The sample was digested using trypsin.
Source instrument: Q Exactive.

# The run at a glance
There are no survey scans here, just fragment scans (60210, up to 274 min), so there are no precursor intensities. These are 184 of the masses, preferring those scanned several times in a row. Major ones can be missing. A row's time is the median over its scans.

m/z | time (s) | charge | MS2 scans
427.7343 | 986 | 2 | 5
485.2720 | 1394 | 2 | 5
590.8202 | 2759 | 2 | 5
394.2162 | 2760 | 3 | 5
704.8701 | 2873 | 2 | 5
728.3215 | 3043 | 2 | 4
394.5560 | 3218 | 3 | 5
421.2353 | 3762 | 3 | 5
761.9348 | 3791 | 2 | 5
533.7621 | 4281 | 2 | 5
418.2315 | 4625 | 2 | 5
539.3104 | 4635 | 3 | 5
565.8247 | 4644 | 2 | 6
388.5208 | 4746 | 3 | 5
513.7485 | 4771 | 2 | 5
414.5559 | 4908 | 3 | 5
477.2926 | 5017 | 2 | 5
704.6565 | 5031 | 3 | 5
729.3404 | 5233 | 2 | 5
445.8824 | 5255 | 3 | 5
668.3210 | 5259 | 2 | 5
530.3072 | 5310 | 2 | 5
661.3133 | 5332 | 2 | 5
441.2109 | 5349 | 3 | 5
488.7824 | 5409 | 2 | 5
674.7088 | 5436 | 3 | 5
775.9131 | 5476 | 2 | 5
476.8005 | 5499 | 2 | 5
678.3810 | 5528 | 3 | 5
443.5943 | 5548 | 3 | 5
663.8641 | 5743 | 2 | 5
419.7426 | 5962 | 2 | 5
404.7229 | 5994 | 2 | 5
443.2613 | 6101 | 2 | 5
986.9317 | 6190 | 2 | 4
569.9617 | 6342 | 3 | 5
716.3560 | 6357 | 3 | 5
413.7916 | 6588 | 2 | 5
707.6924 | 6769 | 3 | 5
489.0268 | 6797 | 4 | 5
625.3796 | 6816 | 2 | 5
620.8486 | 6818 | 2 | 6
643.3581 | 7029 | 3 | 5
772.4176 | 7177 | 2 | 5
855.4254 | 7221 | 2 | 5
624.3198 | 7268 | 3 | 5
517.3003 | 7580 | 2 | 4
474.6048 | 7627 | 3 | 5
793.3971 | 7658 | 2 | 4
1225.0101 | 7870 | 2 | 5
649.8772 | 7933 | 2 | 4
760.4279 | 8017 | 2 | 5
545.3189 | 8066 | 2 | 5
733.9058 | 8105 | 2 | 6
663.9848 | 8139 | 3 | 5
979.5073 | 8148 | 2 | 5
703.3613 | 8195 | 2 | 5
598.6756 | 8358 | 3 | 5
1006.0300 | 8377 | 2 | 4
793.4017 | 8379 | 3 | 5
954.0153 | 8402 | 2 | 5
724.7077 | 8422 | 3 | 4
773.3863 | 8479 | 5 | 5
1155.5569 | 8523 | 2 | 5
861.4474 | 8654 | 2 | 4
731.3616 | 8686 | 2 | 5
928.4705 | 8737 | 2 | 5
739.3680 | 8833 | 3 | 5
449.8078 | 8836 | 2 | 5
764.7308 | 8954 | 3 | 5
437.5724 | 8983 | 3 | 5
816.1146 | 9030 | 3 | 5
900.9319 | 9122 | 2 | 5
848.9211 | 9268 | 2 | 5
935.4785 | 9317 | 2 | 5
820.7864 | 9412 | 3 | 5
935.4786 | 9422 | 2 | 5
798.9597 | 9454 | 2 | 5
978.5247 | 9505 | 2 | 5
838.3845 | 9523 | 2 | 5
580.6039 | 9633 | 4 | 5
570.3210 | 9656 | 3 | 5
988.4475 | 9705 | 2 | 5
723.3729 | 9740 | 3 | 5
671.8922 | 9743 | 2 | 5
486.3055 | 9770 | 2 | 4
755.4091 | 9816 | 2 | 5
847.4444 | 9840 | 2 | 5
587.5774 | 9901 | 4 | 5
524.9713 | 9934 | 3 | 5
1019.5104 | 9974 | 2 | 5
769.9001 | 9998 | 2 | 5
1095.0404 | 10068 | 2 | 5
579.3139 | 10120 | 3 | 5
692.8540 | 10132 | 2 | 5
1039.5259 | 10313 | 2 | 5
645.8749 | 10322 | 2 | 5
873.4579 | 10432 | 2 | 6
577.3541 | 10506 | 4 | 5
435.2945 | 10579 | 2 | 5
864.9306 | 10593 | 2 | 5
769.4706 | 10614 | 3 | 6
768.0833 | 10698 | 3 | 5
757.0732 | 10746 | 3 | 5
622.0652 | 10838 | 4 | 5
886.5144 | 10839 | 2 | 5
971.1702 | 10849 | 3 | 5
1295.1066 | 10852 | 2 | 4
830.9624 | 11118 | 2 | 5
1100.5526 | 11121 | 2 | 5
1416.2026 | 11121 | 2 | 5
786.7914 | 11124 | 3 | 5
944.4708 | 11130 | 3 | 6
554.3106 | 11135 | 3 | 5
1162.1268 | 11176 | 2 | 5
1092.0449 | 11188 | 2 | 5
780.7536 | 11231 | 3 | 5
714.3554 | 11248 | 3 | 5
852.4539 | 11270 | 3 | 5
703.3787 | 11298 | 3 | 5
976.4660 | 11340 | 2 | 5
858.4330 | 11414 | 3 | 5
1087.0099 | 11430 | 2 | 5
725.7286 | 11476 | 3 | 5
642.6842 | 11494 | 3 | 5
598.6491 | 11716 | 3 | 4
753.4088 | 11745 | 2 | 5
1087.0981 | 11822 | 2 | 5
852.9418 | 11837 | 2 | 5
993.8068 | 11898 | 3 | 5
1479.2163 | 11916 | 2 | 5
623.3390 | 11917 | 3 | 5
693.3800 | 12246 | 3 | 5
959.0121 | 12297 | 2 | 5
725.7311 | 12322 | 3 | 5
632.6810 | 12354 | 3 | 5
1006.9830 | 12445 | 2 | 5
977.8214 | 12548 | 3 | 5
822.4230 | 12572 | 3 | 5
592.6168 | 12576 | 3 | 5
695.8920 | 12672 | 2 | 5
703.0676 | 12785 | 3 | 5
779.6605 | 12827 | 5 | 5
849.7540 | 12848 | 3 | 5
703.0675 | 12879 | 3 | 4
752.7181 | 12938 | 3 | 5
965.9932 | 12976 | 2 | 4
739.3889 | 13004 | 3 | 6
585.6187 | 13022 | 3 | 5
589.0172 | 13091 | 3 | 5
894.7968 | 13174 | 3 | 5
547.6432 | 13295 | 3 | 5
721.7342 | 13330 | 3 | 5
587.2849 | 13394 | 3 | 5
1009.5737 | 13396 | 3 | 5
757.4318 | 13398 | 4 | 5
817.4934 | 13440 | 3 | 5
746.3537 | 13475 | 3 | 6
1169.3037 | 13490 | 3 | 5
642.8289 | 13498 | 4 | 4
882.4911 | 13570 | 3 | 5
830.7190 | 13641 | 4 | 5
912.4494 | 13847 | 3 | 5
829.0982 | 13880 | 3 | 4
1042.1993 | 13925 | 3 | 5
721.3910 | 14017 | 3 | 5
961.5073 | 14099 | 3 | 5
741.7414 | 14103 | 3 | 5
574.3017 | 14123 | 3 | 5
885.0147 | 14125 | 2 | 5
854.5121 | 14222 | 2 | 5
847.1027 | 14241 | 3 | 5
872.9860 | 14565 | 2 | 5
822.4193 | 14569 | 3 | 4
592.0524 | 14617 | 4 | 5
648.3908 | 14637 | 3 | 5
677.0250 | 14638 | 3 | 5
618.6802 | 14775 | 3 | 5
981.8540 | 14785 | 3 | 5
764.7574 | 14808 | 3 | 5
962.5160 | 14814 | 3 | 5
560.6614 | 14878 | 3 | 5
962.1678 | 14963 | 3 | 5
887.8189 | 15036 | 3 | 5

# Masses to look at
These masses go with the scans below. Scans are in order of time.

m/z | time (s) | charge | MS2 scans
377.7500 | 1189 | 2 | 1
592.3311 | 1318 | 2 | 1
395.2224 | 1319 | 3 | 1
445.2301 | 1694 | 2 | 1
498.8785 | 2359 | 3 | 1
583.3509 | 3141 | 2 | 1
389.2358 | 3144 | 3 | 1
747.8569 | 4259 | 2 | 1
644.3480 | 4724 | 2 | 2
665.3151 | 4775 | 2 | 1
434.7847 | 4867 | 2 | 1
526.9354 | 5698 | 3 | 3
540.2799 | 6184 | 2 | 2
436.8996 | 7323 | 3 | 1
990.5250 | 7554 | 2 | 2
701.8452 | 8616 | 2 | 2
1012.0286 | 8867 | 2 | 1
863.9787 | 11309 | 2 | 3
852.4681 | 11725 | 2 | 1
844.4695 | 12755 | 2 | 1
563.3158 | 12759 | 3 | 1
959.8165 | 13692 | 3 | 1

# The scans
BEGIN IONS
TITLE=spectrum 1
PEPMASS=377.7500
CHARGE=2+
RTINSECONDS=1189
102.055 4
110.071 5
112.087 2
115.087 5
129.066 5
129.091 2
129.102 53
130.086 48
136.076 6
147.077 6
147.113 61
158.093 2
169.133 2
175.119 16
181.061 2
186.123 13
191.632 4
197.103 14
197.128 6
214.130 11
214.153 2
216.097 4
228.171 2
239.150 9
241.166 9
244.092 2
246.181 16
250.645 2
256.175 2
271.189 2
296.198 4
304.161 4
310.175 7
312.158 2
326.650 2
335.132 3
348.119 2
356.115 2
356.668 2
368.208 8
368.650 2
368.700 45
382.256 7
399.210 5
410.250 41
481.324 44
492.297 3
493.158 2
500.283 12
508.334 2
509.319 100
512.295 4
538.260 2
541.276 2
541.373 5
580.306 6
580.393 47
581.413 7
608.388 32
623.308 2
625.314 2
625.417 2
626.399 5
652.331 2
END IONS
Putative peptide: GRPVVVK
P(correct): 90%
Other candidates: none
Annotation:
* 147.113 = y1 +K
* 246.181 = y2 +V
* 541.373 = y5 +PVV
* 271.189 = y5²⁺
* 214.130 = b2 +GR
* 410.250 = b4 +PV
* 509.319 = b5 +V
* 608.388 = b6 +V
* 129.102 = y1-H2O
* 130.086 = y1-NH3
* 228.171 = y2-H2O
* 197.103 = b2-NH3
* 492.297 = b5-NH3
* 382.256 = a4
* 481.324 = a5
* 580.393 = a6
* 169.133 = internal PV-CO
* 197.128 = internal PV
* 296.198 = internal PVV
* 112.087 = imm(R-NH3)

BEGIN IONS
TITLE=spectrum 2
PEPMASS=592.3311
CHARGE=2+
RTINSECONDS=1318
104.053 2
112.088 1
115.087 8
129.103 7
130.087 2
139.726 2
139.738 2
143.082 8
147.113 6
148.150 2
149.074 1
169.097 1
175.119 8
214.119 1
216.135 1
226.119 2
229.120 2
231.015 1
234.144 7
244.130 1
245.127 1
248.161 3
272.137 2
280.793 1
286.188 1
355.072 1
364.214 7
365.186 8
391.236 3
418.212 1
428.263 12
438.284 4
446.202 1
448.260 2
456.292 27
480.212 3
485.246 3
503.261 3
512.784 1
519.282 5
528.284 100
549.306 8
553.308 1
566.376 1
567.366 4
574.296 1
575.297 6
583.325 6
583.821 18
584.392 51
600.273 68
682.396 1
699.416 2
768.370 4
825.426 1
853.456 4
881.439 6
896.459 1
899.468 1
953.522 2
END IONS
Putative peptide: AAADRDPALRK
P(correct): 99%
Other candidates: none
Annotation:
* 147.113 = y1 +K
* 584.392 = y5
* 699.416 = y6 +D
* 428.263 = y7²⁺ +R
* 143.082 = b2 +AA
* 214.119 = b3 +A
* 485.246 = b5 +DR
* 600.273 = b6 +D
* 768.370 = b8 +PA
* 881.439 = b9 +L
* 519.282 = b10²⁺ +R
* 129.103 = y1-H2O
* 130.087 = y1-NH3
* 286.188 = y2-NH3
* 567.366 = y5-NH3
* 682.396 = y6-NH3
* 953.522 = y8-NH3
* 512.784 = y9-NH3²⁺
* 115.087 = a2
* 853.456 = a9
* 583.325 = precursor-H2O²⁺
* 583.821 = precursor-NH3²⁺
* 169.097 = internal PA
* 272.137 = internal DR
* 438.284 = internal PALR
* 112.088 = imm(R-NH3)

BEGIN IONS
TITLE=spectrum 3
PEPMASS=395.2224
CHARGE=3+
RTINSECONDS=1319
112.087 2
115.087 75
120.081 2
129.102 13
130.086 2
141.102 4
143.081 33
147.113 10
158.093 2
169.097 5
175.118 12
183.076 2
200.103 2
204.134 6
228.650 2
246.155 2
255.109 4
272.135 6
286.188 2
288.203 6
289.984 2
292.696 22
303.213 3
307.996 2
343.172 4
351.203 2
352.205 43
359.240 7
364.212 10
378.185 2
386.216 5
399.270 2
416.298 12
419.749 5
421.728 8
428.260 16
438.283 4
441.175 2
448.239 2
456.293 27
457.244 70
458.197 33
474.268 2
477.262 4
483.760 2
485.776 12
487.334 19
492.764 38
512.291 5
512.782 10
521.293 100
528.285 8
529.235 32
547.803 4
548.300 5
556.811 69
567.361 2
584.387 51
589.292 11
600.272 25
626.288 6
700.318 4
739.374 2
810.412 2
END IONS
Same neutral mass as scan 2, in a different charge state and at about the same time. Recurring here: that scan's b2, b6, y1, y5 and y7²⁺.
Putative peptide: AAADRDPALRK
P(correct): 99%
Other candidates: none
Annotation:
* 147.113 = y1 +K
* 303.213 = y2 +R
* 416.298 = y3 +L
* 487.334 = y4 +A
* 584.387 = y5 +P
* 292.696 = y5²⁺
* 428.260 = y7²⁺ +RD
* 485.776 = y8²⁺ +D
* 521.293 = y9²⁺ +A
* 556.811 = y10²⁺ +A
* 143.081 = b2 +AA
* 600.272 = b6
* 129.102 = y1-H2O
* 130.086 = y1-NH3
* 286.188 = y2-NH3
* 399.270 = y3-NH3
* 567.361 = y5-NH3
* 419.749 = y7-NH3²⁺
* 477.262 = y8-NH3²⁺
* 512.291 = y9-H2O²⁺
* 512.782 = y9-NH3²⁺
* 547.803 = y10-H2O²⁺
* 548.300 = y10-NH3²⁺
* 115.087 = a2
* 141.102 = internal PA-CO
* 169.097 = internal PA
* 272.135 = internal DR
* 343.172 = internal ADR
* 438.283 = internal PALR
* 458.197 = internal ADRD
* 112.087 = imm(R-NH3)

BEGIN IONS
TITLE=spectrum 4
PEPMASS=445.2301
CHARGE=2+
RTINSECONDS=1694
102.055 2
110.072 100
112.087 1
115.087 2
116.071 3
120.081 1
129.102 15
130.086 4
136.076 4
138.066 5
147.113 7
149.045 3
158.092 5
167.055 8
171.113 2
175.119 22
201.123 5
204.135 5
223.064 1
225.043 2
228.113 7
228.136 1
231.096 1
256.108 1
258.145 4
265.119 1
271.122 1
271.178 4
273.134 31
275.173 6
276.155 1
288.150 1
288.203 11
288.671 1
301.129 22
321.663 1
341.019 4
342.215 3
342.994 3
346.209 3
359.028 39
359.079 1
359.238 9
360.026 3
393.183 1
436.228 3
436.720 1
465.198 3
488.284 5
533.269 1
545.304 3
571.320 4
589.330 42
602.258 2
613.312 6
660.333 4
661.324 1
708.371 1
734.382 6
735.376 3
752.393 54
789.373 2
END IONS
Putative peptide: HYTEAIR
P(correct): 99%
Other candidates: none
Annotation:
* 175.119 = y1 +R
* 288.203 = y2 +I
* 359.238 = y3 +A
* 488.284 = y4 +E
* 589.330 = y5 +T
* 752.393 = y6 +Y
* 301.129 = b2 +HY
* 602.258 = b5 +TEA
* 158.092 = y1-NH3
* 271.178 = y2-NH3
* 342.215 = y3-NH3
* 571.320 = y5-H2O
* 734.382 = y6-H2O
* 273.134 = a2
* 436.228 = precursor-H2O²⁺
* 436.720 = precursor-NH3²⁺
* 231.096 = internal TE
* 265.119 = internal YT
* 465.198 = internal YTEA
* 102.055 = imm(E)
* 110.072 = imm(H)
* 112.087 = imm(R-NH3)
* 136.076 = imm(Y)

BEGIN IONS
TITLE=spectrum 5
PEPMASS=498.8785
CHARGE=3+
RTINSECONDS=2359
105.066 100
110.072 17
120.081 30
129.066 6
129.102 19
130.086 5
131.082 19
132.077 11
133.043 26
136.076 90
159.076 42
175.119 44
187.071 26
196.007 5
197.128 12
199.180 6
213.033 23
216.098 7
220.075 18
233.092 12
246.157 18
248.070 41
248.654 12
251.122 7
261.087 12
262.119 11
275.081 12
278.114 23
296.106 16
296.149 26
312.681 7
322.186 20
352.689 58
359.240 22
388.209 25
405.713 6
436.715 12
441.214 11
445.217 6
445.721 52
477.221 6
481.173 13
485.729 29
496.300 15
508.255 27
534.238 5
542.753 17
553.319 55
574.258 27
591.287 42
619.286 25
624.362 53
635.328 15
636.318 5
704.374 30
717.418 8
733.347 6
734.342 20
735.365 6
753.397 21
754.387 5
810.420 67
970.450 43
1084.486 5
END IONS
Putative peptide: SC[+57.0215]YNC[+57.0215]GEAGHIAR
P(correct): 99%
Other candidates: none
Annotation:
* 175.119 = y1 +R
* 246.157 = y2 +A
* 359.240 = y3 +I
* 496.300 = y4 +H
* 248.654 = y4²⁺
* 553.319 = y5 +G
* 624.362 = y6 +A
* 312.681 = y6²⁺
* 753.397 = y7 +E
* 810.420 = y8 +G
* 405.713 = y8²⁺
* 970.450 = y9 +C[+57.0215]
* 485.729 = y9²⁺
* 1084.486 = y10 +N
* 542.753 = y10²⁺
* 248.070 = b2 +SC[+57.0215]
* 477.221 = y9-NH3²⁺
* 534.238 = y10-NH3²⁺
* 220.075 = a2
* 129.066 = internal AG
* 159.076 = internal GE-CO
* 187.071 = internal GE
* 275.081 = internal NC[+57.0215]
* 278.114 = internal YN
* 322.186 = internal HIA
* 110.072 = imm(H)
* 133.043 = imm(C(cam))
* 136.076 = imm(Y)

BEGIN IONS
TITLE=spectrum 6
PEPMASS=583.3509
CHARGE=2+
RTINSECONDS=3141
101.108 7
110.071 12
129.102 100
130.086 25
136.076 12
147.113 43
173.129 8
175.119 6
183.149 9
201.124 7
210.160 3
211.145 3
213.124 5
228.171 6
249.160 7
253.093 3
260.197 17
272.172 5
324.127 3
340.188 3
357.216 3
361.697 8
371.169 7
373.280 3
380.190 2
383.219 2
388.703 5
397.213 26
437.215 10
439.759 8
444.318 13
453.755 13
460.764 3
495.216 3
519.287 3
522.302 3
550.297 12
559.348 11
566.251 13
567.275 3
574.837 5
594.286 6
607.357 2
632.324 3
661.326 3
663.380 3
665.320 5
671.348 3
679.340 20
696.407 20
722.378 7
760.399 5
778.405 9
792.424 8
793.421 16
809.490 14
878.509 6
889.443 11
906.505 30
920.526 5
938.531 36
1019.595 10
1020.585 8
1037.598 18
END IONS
Putative peptide: unknown

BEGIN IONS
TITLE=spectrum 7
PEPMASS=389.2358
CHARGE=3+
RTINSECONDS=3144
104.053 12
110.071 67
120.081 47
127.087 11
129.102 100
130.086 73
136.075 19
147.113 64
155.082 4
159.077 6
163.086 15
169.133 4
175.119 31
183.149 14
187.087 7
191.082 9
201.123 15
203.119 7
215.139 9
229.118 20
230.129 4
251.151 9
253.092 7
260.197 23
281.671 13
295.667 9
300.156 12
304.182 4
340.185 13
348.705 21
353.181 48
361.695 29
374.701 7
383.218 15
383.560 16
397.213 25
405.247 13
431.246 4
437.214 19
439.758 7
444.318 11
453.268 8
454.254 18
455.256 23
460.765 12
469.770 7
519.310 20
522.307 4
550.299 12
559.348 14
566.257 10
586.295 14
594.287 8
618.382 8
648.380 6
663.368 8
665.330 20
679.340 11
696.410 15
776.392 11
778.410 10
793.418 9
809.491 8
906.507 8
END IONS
Putative peptide: not identified

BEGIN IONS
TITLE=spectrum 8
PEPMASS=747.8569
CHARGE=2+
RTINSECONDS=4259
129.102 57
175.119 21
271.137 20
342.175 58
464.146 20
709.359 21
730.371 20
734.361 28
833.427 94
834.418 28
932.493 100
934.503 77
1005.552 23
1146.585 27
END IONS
Putative peptide: STC[+57.0215]DVVVTMQAQR
P(correct): 99%
Other candidates: none
Annotation:
* 175.119 = y1 +R
* 734.361 = y6
* 833.427 = y7 +V
* 932.493 = y8 +V
* 1146.585 = y10 +DV
* 464.146 = b4

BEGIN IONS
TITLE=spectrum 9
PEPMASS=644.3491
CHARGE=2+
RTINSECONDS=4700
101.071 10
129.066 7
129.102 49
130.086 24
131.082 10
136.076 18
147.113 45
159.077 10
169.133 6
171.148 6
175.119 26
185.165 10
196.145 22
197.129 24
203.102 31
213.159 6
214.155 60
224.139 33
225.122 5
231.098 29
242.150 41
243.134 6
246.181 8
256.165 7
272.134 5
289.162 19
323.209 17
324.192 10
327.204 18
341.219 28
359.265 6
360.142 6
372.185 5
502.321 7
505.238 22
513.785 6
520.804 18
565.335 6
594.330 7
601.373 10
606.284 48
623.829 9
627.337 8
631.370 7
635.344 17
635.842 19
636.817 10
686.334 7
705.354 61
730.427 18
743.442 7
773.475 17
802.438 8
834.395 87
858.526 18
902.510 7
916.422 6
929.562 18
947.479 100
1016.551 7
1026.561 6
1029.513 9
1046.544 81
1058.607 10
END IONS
Putative peptide: QLVIEVTSENR
P(correct): 99%
Other candidates: none
Annotation:
* 175.119 = y1 +R
* 289.162 = y2 +N
* 505.238 = y4 +SE
* 606.284 = y5 +T
* 705.354 = y6 +V
* 834.395 = y7 +E
* 947.479 = y8 +I
* 1046.544 = y9 +V
* 242.150 = b2 +QL
* 341.219 = b3 +V
* 272.134 = y2-NH3
* 1029.513 = y9-NH3
* 224.139 = b2-H2O
* 225.122 = b2-NH3
* 323.209 = b3-H2O
* 324.192 = b3-NH3
* 565.335 = b5-H2O
* 101.071 = a1
* 214.155 = a2
* 635.344 = precursor-H2O²⁺
* 635.842 = precursor-NH3²⁺
* 185.165 = internal LV-CO
* 213.159 = internal LV
* 243.134 = internal IE

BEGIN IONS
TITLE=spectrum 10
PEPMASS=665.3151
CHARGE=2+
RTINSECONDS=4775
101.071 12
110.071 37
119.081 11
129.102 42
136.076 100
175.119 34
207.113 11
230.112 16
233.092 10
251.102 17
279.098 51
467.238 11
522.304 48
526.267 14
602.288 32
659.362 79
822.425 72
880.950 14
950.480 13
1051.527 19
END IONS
Putative peptide: YDTQYHSLFR
P(correct): 99%
Other candidates: none
Annotation:
* 175.119 = y1 +R
* 522.304 = y4 +SLF
* 659.362 = y5 +H
* 822.425 = y6 +Y
* 950.480 = y7 +Q
* 1051.527 = y8 +T
* 526.267 = y8²⁺
* 279.098 = b2 +YD
* 467.238 = y7-NH3²⁺
* 251.102 = a2
* 230.112 = internal TQ
* 101.071 = imm(Q)
* 110.071 = imm(H)
* 136.076 = imm(Y)

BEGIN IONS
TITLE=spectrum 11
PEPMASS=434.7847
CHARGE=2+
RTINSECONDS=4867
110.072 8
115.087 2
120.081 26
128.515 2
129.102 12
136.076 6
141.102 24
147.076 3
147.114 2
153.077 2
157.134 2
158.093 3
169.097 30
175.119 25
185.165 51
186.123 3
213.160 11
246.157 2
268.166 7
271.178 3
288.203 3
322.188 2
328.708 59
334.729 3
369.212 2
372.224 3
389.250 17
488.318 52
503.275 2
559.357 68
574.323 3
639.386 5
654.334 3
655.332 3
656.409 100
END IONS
Putative peptide: VLPAVTLR
P(correct): 98%
Other candidates: none
Annotation:
* 175.119 = y1 +R
* 288.203 = y2 +L
* 389.250 = y3 +T
* 488.318 = y4 +V
* 559.357 = y5 +A
* 656.409 = y6 +P
* 328.708 = y6²⁺
* 213.160 = b2 +VL
* 158.093 = y1-NH3
* 271.178 = y2-NH3
* 372.224 = y3-NH3
* 639.386 = y6-NH3
* 185.165 = a2
* 141.102 = internal PA-CO
* 169.097 = internal PA
* 268.166 = internal PAV
* 369.212 = internal PAVT

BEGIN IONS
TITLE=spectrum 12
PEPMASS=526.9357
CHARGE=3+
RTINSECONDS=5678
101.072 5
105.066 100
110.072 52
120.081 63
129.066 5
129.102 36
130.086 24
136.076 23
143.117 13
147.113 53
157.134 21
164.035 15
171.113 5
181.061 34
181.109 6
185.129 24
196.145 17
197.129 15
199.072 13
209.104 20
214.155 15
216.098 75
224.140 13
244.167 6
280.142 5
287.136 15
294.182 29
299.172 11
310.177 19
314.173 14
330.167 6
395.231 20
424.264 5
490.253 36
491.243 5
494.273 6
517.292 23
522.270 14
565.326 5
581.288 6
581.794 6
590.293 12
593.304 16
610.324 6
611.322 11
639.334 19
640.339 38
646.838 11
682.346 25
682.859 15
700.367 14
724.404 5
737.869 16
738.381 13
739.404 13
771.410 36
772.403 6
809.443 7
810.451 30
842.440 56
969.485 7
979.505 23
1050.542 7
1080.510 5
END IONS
Putative peptide: no reliable match

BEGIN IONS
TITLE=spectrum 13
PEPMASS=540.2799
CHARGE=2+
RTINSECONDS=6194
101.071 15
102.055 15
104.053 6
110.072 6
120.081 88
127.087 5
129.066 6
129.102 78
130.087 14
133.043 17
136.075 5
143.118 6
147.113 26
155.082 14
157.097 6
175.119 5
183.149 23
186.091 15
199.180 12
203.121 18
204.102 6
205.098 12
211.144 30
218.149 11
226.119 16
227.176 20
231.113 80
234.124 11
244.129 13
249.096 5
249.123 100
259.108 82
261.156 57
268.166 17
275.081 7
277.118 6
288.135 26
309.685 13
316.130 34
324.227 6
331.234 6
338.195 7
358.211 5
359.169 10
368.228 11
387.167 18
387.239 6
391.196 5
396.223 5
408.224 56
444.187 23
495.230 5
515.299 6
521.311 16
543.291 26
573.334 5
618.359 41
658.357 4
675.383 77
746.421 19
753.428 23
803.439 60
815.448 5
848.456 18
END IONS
Putative peptide: EFGAGPLFNK
P(correct): 99%
Other candidates: none
Annotation:
* 147.113 = y1 +K
* 261.156 = y2 +N
* 408.224 = y3 +F
* 521.311 = y4 +L
* 618.359 = y5 +P
* 309.685 = y5²⁺
* 675.383 = y6 +G
* 338.195 = y6²⁺
* 746.421 = y7 +A
* 803.439 = y8 +G
* 277.118 = b2 +EF
* 129.102 = y1-H2O
* 130.087 = y1-NH3
* 244.129 = y2-NH3
* 391.196 = y3-NH3
* 658.357 = y6-NH3
* 259.108 = b2-H2O
* 316.130 = b3-H2O
* 387.167 = b4-H2O
* 444.187 = b5-H2O
* 102.055 = a1
* 249.123 = a2
* 101.071 = internal GA-CO
* 127.087 = internal GP-CO
* 129.066 = internal GA
* 155.082 = internal GP
* 183.149 = internal PL-CO
* 205.098 = internal FG
* 211.144 = internal PL
* 226.119 = internal AGP
* 268.166 = internal GPL
* 358.211 = internal PLF
* 120.081 = imm(F)

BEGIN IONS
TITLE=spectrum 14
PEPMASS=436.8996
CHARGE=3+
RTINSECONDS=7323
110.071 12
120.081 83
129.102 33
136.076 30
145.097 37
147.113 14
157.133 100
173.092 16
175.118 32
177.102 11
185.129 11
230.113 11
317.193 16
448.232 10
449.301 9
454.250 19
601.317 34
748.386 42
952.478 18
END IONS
Putative peptide: AITAGFFFHAAR
P(correct): 99%
Other candidates: none
Annotation:
* 175.118 = y1 +R
* 317.193 = y3 +AA
* 454.250 = y4 +H
* 601.317 = y5 +F
* 748.386 = y6 +F
* 448.232 = y7²⁺ +F
* 952.478 = y8 +G
* 185.129 = b2 +AI
* 157.133 = a2
* 145.097 = internal TA-CO
* 173.092 = internal TA
* 230.113 = internal TAG
* 110.071 = imm(H)
* 120.081 = imm(F)

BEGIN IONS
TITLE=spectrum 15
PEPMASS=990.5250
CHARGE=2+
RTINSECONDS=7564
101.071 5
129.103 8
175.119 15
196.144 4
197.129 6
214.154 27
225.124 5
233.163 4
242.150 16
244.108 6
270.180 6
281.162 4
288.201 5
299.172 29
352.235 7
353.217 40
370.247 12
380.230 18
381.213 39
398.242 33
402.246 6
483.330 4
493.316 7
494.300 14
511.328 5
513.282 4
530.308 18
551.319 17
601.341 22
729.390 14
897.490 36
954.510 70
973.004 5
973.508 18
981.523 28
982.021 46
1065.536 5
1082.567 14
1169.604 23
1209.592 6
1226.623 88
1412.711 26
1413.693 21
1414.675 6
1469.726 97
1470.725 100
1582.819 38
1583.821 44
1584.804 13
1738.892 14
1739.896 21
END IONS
Putative peptide: QIGVIGWGSQGPAQAQNLR
P(correct): 99%
Other candidates: none
Annotation:
* 175.119 = y1 +R
* 288.201 = y2 +L
* 402.246 = y3 +N
* 530.308 = y4 +Q
* 601.341 = y5 +A
* 729.390 = y6 +Q
* 897.490 = y8 +PA
* 954.510 = y9 +G
* 1082.567 = y10 +Q
* 1169.604 = y11 +S
* 1226.623 = y12 +G
* 1412.711 = y13 +W
* 1469.726 = y14 +G
* 1582.819 = y15 +I
* 1738.892 = y17 +GV
* 242.150 = b2 +QI
* 299.172 = b3 +G
* 398.242 = b4 +V
* 511.328 = b5 +I
* 513.282 = y4-NH3
* 1209.592 = y12-NH3
* 225.124 = b2-NH3
* 281.162 = b3-H2O
* 380.230 = b4-H2O
* 381.213 = b4-NH3
* 493.316 = b5-H2O
* 494.300 = b5-NH3
* 551.319 = b6-NH3
* 1065.536 = b11-H2O
* 101.071 = a1
* 214.154 = a2
* 370.247 = a4
* 483.330 = a5
* 981.523 = precursor-H2O²⁺
* 982.021 = precursor-NH3²⁺
* 244.108 = internal GW
* 270.180 = internal IGV
* 1470.725 = y14 13C
* 1583.821 = y15 13C
* 1739.896 = y17 13C

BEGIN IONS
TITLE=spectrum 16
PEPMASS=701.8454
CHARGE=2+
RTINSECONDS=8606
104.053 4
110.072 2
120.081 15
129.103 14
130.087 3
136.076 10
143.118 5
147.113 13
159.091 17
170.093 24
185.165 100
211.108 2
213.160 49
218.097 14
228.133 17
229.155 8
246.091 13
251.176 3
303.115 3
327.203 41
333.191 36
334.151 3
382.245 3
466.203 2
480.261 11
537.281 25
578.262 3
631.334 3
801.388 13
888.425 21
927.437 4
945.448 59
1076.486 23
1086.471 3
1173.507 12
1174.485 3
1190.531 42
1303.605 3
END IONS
Putative peptide: VLNMGSTYGFWK
P(correct): 99%
Other candidates: none
Annotation:
* 147.113 = y1 +K
* 333.191 = y2 +W
* 480.261 = y3 +F
* 537.281 = y4 +G
* 801.388 = y6 +TY
* 888.425 = y7 +S
* 945.448 = y8 +G
* 1076.486 = y9 +M
* 1190.531 = y10 +N
* 1303.605 = y11 +L
* 213.160 = b2 +VL
* 327.203 = b3 +N
* 129.103 = y1-H2O
* 130.087 = y1-NH3
* 927.437 = y8-H2O
* 1173.507 = y10-NH3
* 185.165 = a2
* 218.097 = internal NM-CO
* 228.133 = internal LN
* 246.091 = internal NM
* 303.115 = internal NMG
* 104.053 = imm(M)
* 120.081 = imm(F)
* 136.076 = imm(Y)
* 159.091 = imm(W)

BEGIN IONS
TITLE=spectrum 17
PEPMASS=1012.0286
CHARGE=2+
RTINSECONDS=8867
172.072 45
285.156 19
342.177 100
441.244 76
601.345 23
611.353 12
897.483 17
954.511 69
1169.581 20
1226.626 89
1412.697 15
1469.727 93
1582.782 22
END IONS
Compared with scan 15, this peptide measures about 43.01 Da heavier. Shared peaks include that scan's y5, y8, y9, y11, y12, y13 and y14. Shifted by that mass: that scan's b2 to 285.156, b3 to 342.177, b4 to 441.244.
Putative peptide: [+43.0058]-QIGVIGWGSQGPAQAQNLR
P(correct): 90%
Other candidates: none
Annotation:
* 601.345 = y5
* 897.483 = y8 +PAQ
* 954.511 = y9 +G
* 1169.581 = y11 +SQ
* 1226.626 = y12 +G
* 1412.697 = y13 +W
* 1469.727 = y14 +G
* 1582.782 = y15 +I
* 172.072 = b1 +[+43.0058]-Q
* 285.156 = b2 +I
* 342.177 = b3 +G
* 441.244 = b4 +V
* 611.353 = b6 +IG

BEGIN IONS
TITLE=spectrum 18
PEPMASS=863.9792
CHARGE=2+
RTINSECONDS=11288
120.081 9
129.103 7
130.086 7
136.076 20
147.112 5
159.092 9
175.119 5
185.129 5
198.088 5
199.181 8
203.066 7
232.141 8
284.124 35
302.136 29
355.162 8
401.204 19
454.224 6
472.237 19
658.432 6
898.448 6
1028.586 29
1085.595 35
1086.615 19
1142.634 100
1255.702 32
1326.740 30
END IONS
Putative peptide: DSVVALGGPSWTVLLGR
P(correct): 99%
Other candidates: none
Annotation:
* 175.119 = y1 +R
* 232.141 = y2 +G
* 658.432 = y6
* 1028.586 = y9 +PSW
* 1085.595 = y10 +G
* 1142.634 = y11 +G
* 1255.702 = y12 +L
* 1326.740 = y13 +A
* 203.066 = b2 +DS
* 302.136 = b3 +V
* 401.204 = b4 +V
* 472.237 = b5 +A
* 284.124 = b3-H2O
* 454.224 = b5-H2O
* 185.129 = internal AL
* 159.092 = imm(W)

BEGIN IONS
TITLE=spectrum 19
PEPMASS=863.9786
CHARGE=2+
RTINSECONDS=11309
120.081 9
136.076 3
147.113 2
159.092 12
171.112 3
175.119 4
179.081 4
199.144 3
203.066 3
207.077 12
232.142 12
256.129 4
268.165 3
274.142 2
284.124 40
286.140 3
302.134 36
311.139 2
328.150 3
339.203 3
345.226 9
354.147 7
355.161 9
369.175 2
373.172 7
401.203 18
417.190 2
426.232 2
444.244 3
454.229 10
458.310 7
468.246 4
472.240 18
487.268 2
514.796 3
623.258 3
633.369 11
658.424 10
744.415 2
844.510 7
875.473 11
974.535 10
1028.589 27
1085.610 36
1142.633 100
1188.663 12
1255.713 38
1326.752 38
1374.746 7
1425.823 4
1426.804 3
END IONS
Same precursor as scan 18 and at about the same time. The peaks in common include that scan's y1, y2, y6, y9, y10, y11, y12 and y13.
Putative peptide: DSVVALGGPSWTVLLGR
P(correct): 99%
Other candidates: none
Annotation:
* 175.119 = y1 +R
* 232.142 = y2 +G
* 345.226 = y3 +L
* 458.310 = y4 +L
* 658.424 = y6 +TV
* 844.510 = y7 +W
* 1028.589 = y9 +PS
* 514.796 = y9²⁺
* 1085.610 = y10 +G
* 1142.633 = y11 +G
* 1255.713 = y12 +L
* 1326.752 = y13 +A
* 1425.823 = y14 +V
* 203.066 = b2 +DS
* 302.134 = b3 +V
* 401.203 = b4 +V
* 472.240 = b5 +A
* 284.124 = b3-H2O
* 454.229 = b5-H2O
* 274.142 = a3
* 444.244 = a5
* 171.112 = internal VA
* 199.144 = internal VV
* 159.092 = imm(W)

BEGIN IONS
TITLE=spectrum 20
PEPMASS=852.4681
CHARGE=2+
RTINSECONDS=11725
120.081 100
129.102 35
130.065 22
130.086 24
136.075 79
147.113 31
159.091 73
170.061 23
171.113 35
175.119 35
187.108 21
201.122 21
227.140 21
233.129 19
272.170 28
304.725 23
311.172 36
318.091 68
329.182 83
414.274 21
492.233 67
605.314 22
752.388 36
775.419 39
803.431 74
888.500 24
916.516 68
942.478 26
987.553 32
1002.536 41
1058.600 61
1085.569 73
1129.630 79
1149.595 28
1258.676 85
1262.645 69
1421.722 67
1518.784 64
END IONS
Putative peptide: SALGILM[+15.9949]NLGLIEESK
P(correct): 98%
Other candidates: none
Annotation:
* 147.113 = y1 +K
* 492.233 = y4 +EES
* 605.314 = y5 +I
* 775.419 = y7 +GL
* 888.500 = y8 +L
* 1002.536 = y9 +N
* 1149.595 = y10 +M[+15.9949]
* 1262.645 = y11 +L
* 329.182 = b4
* 129.102 = y1-H2O
* 130.086 = y1-NH3
* 311.172 = b4-H2O
Probably mixed in: WPYEAAAIAFEAIPR, charge 2, m/z 852.94; its peaks: y1 175.119, y2 272.170, y10 1058.600, y11 1129.630, y12 1258.676, y14 1518.784

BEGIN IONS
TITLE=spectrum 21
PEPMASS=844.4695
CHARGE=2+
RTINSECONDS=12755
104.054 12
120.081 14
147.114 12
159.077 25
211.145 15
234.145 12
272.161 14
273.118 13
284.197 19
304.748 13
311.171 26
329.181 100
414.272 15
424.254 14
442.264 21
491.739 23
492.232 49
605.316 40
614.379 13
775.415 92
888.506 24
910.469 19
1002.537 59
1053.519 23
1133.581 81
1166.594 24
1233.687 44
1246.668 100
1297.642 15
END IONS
Against scan 20, the neutral mass is about 16.00 Da lighter. Recurring here: that scan's b4, y1, y4, y5, y7, y8 and y9. Shifted by that mass: scan 20's y10 to 1133.581, y11 to 1246.668.
Putative peptide: SALGILMNLGLIEESK
P(correct): 99%
Other candidates: none
Annotation:
* 147.114 = y1 +K
* 234.145 = y2 +S
* 492.232 = y4 +EE
* 605.316 = y5 +I
* 775.415 = y7 +GL
* 888.506 = y8 +L
* 1002.537 = y9 +N
* 1133.581 = y10 +M
* 1246.668 = y11 +L
* 159.077 = b2 +SA
* 272.161 = b3 +L
* 329.181 = b4 +G
* 442.264 = b5 +I
* 311.171 = b4-H2O
* 424.254 = b5-H2O
* 414.272 = a5
* 284.197 = internal LGI
* 104.054 = imm(M)

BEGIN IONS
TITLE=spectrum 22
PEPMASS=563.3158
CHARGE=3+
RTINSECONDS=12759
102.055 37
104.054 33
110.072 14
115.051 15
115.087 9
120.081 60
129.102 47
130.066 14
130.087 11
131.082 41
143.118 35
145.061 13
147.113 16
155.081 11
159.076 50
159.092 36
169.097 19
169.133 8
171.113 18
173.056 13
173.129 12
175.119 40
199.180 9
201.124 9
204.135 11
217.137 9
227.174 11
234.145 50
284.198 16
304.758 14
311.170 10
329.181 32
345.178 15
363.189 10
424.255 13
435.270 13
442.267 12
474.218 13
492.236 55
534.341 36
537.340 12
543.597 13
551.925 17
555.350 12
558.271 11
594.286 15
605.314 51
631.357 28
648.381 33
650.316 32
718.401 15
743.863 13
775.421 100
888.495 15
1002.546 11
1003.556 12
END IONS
The same neutral mass as scan 21, in a different charge state and at about the same time. Shared peaks include scan 21's b5, y1, y2, y4, y5, y7, y8 and y9.
Putative peptide: SALGILMNLGLIEESK
P(correct): 99%
Other candidates: none
Annotation:
* 147.113 = y1 +K
* 234.145 = y2 +S
* 363.189 = y3 +E
* 492.236 = y4 +E
* 605.314 = y5 +I
* 718.401 = y6 +L
* 775.421 = y7 +G
* 888.495 = y8 +L
* 1002.546 = y9 +N
* 159.076 = b2 +SA
* 329.181 = b4 +LG
* 442.267 = b5 +I
* 555.350 = b6 +L
* 129.102 = y1-H2O
* 130.087 = y1-NH3
* 345.178 = y3-H2O
* 474.218 = y4-H2O
* 311.170 = b4-H2O
* 424.255 = b5-H2O
* 537.340 = b6-H2O
* 131.082 = a2
* 143.118 = internal LG-CO
* 171.113 = internal LG
* 199.180 = internal IL-CO
* 227.174 = internal IL
* 284.198 = internal LGI
* 102.055 = imm(E)
* 104.054 = imm(M)
* 1003.556 = y9 13C

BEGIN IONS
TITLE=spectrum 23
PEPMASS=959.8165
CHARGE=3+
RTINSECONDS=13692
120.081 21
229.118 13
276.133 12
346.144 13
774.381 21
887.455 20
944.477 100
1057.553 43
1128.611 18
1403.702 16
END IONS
Putative peptide: VMDLVSNTGDESLLFQALGLNDELQR
P(correct): 90%
Other candidates: none
Annotation:
* 774.381 = y6
* 887.455 = y7 +L
* 944.477 = y8 +G
* 1057.553 = y9 +L
* 1128.611 = y10 +A
* 1403.702 = y12 +FQ
* 346.144 = b3 +VMD
* 229.118 = internal DL
* 276.133 = internal FQ
* 120.081 = imm(F)

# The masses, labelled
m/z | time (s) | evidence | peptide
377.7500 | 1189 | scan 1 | GRPVVVK
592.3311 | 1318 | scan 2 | AAADRDPALRK
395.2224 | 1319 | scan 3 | AAADRDPALRK
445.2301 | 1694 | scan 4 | HYTEAIR
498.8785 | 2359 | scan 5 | SC[+57.0215]YNC[+57.0215]GEAGHIAR
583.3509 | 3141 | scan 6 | no label
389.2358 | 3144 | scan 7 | no label
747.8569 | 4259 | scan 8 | STC[+57.0215]DVVVTMQAQR
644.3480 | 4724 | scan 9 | QLVIEVTSENR
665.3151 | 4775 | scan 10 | YDTQYHSLFR
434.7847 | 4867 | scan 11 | VLPAVTLR
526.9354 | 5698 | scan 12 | no label
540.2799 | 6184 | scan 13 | EFGAGPLFNK
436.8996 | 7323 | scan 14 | AITAGFFFHAAR
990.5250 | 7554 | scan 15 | QIGVIGWGSQGPAQAQNLR
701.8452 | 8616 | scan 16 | VLNMGSTYGFWK
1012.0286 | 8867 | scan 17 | [+43.0058]-QIGVIGWGSQGPAQAQNLR
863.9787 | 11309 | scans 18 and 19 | DSVVALGGPSWTVLLGR
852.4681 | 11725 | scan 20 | SALGILM[+15.9949]NLGLIEESK
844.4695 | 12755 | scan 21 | SALGILMNLGLIEESK
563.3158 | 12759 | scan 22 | SALGILMNLGLIEESK
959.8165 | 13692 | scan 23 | VMDLVSNTGDESLLFQALGLNDELQR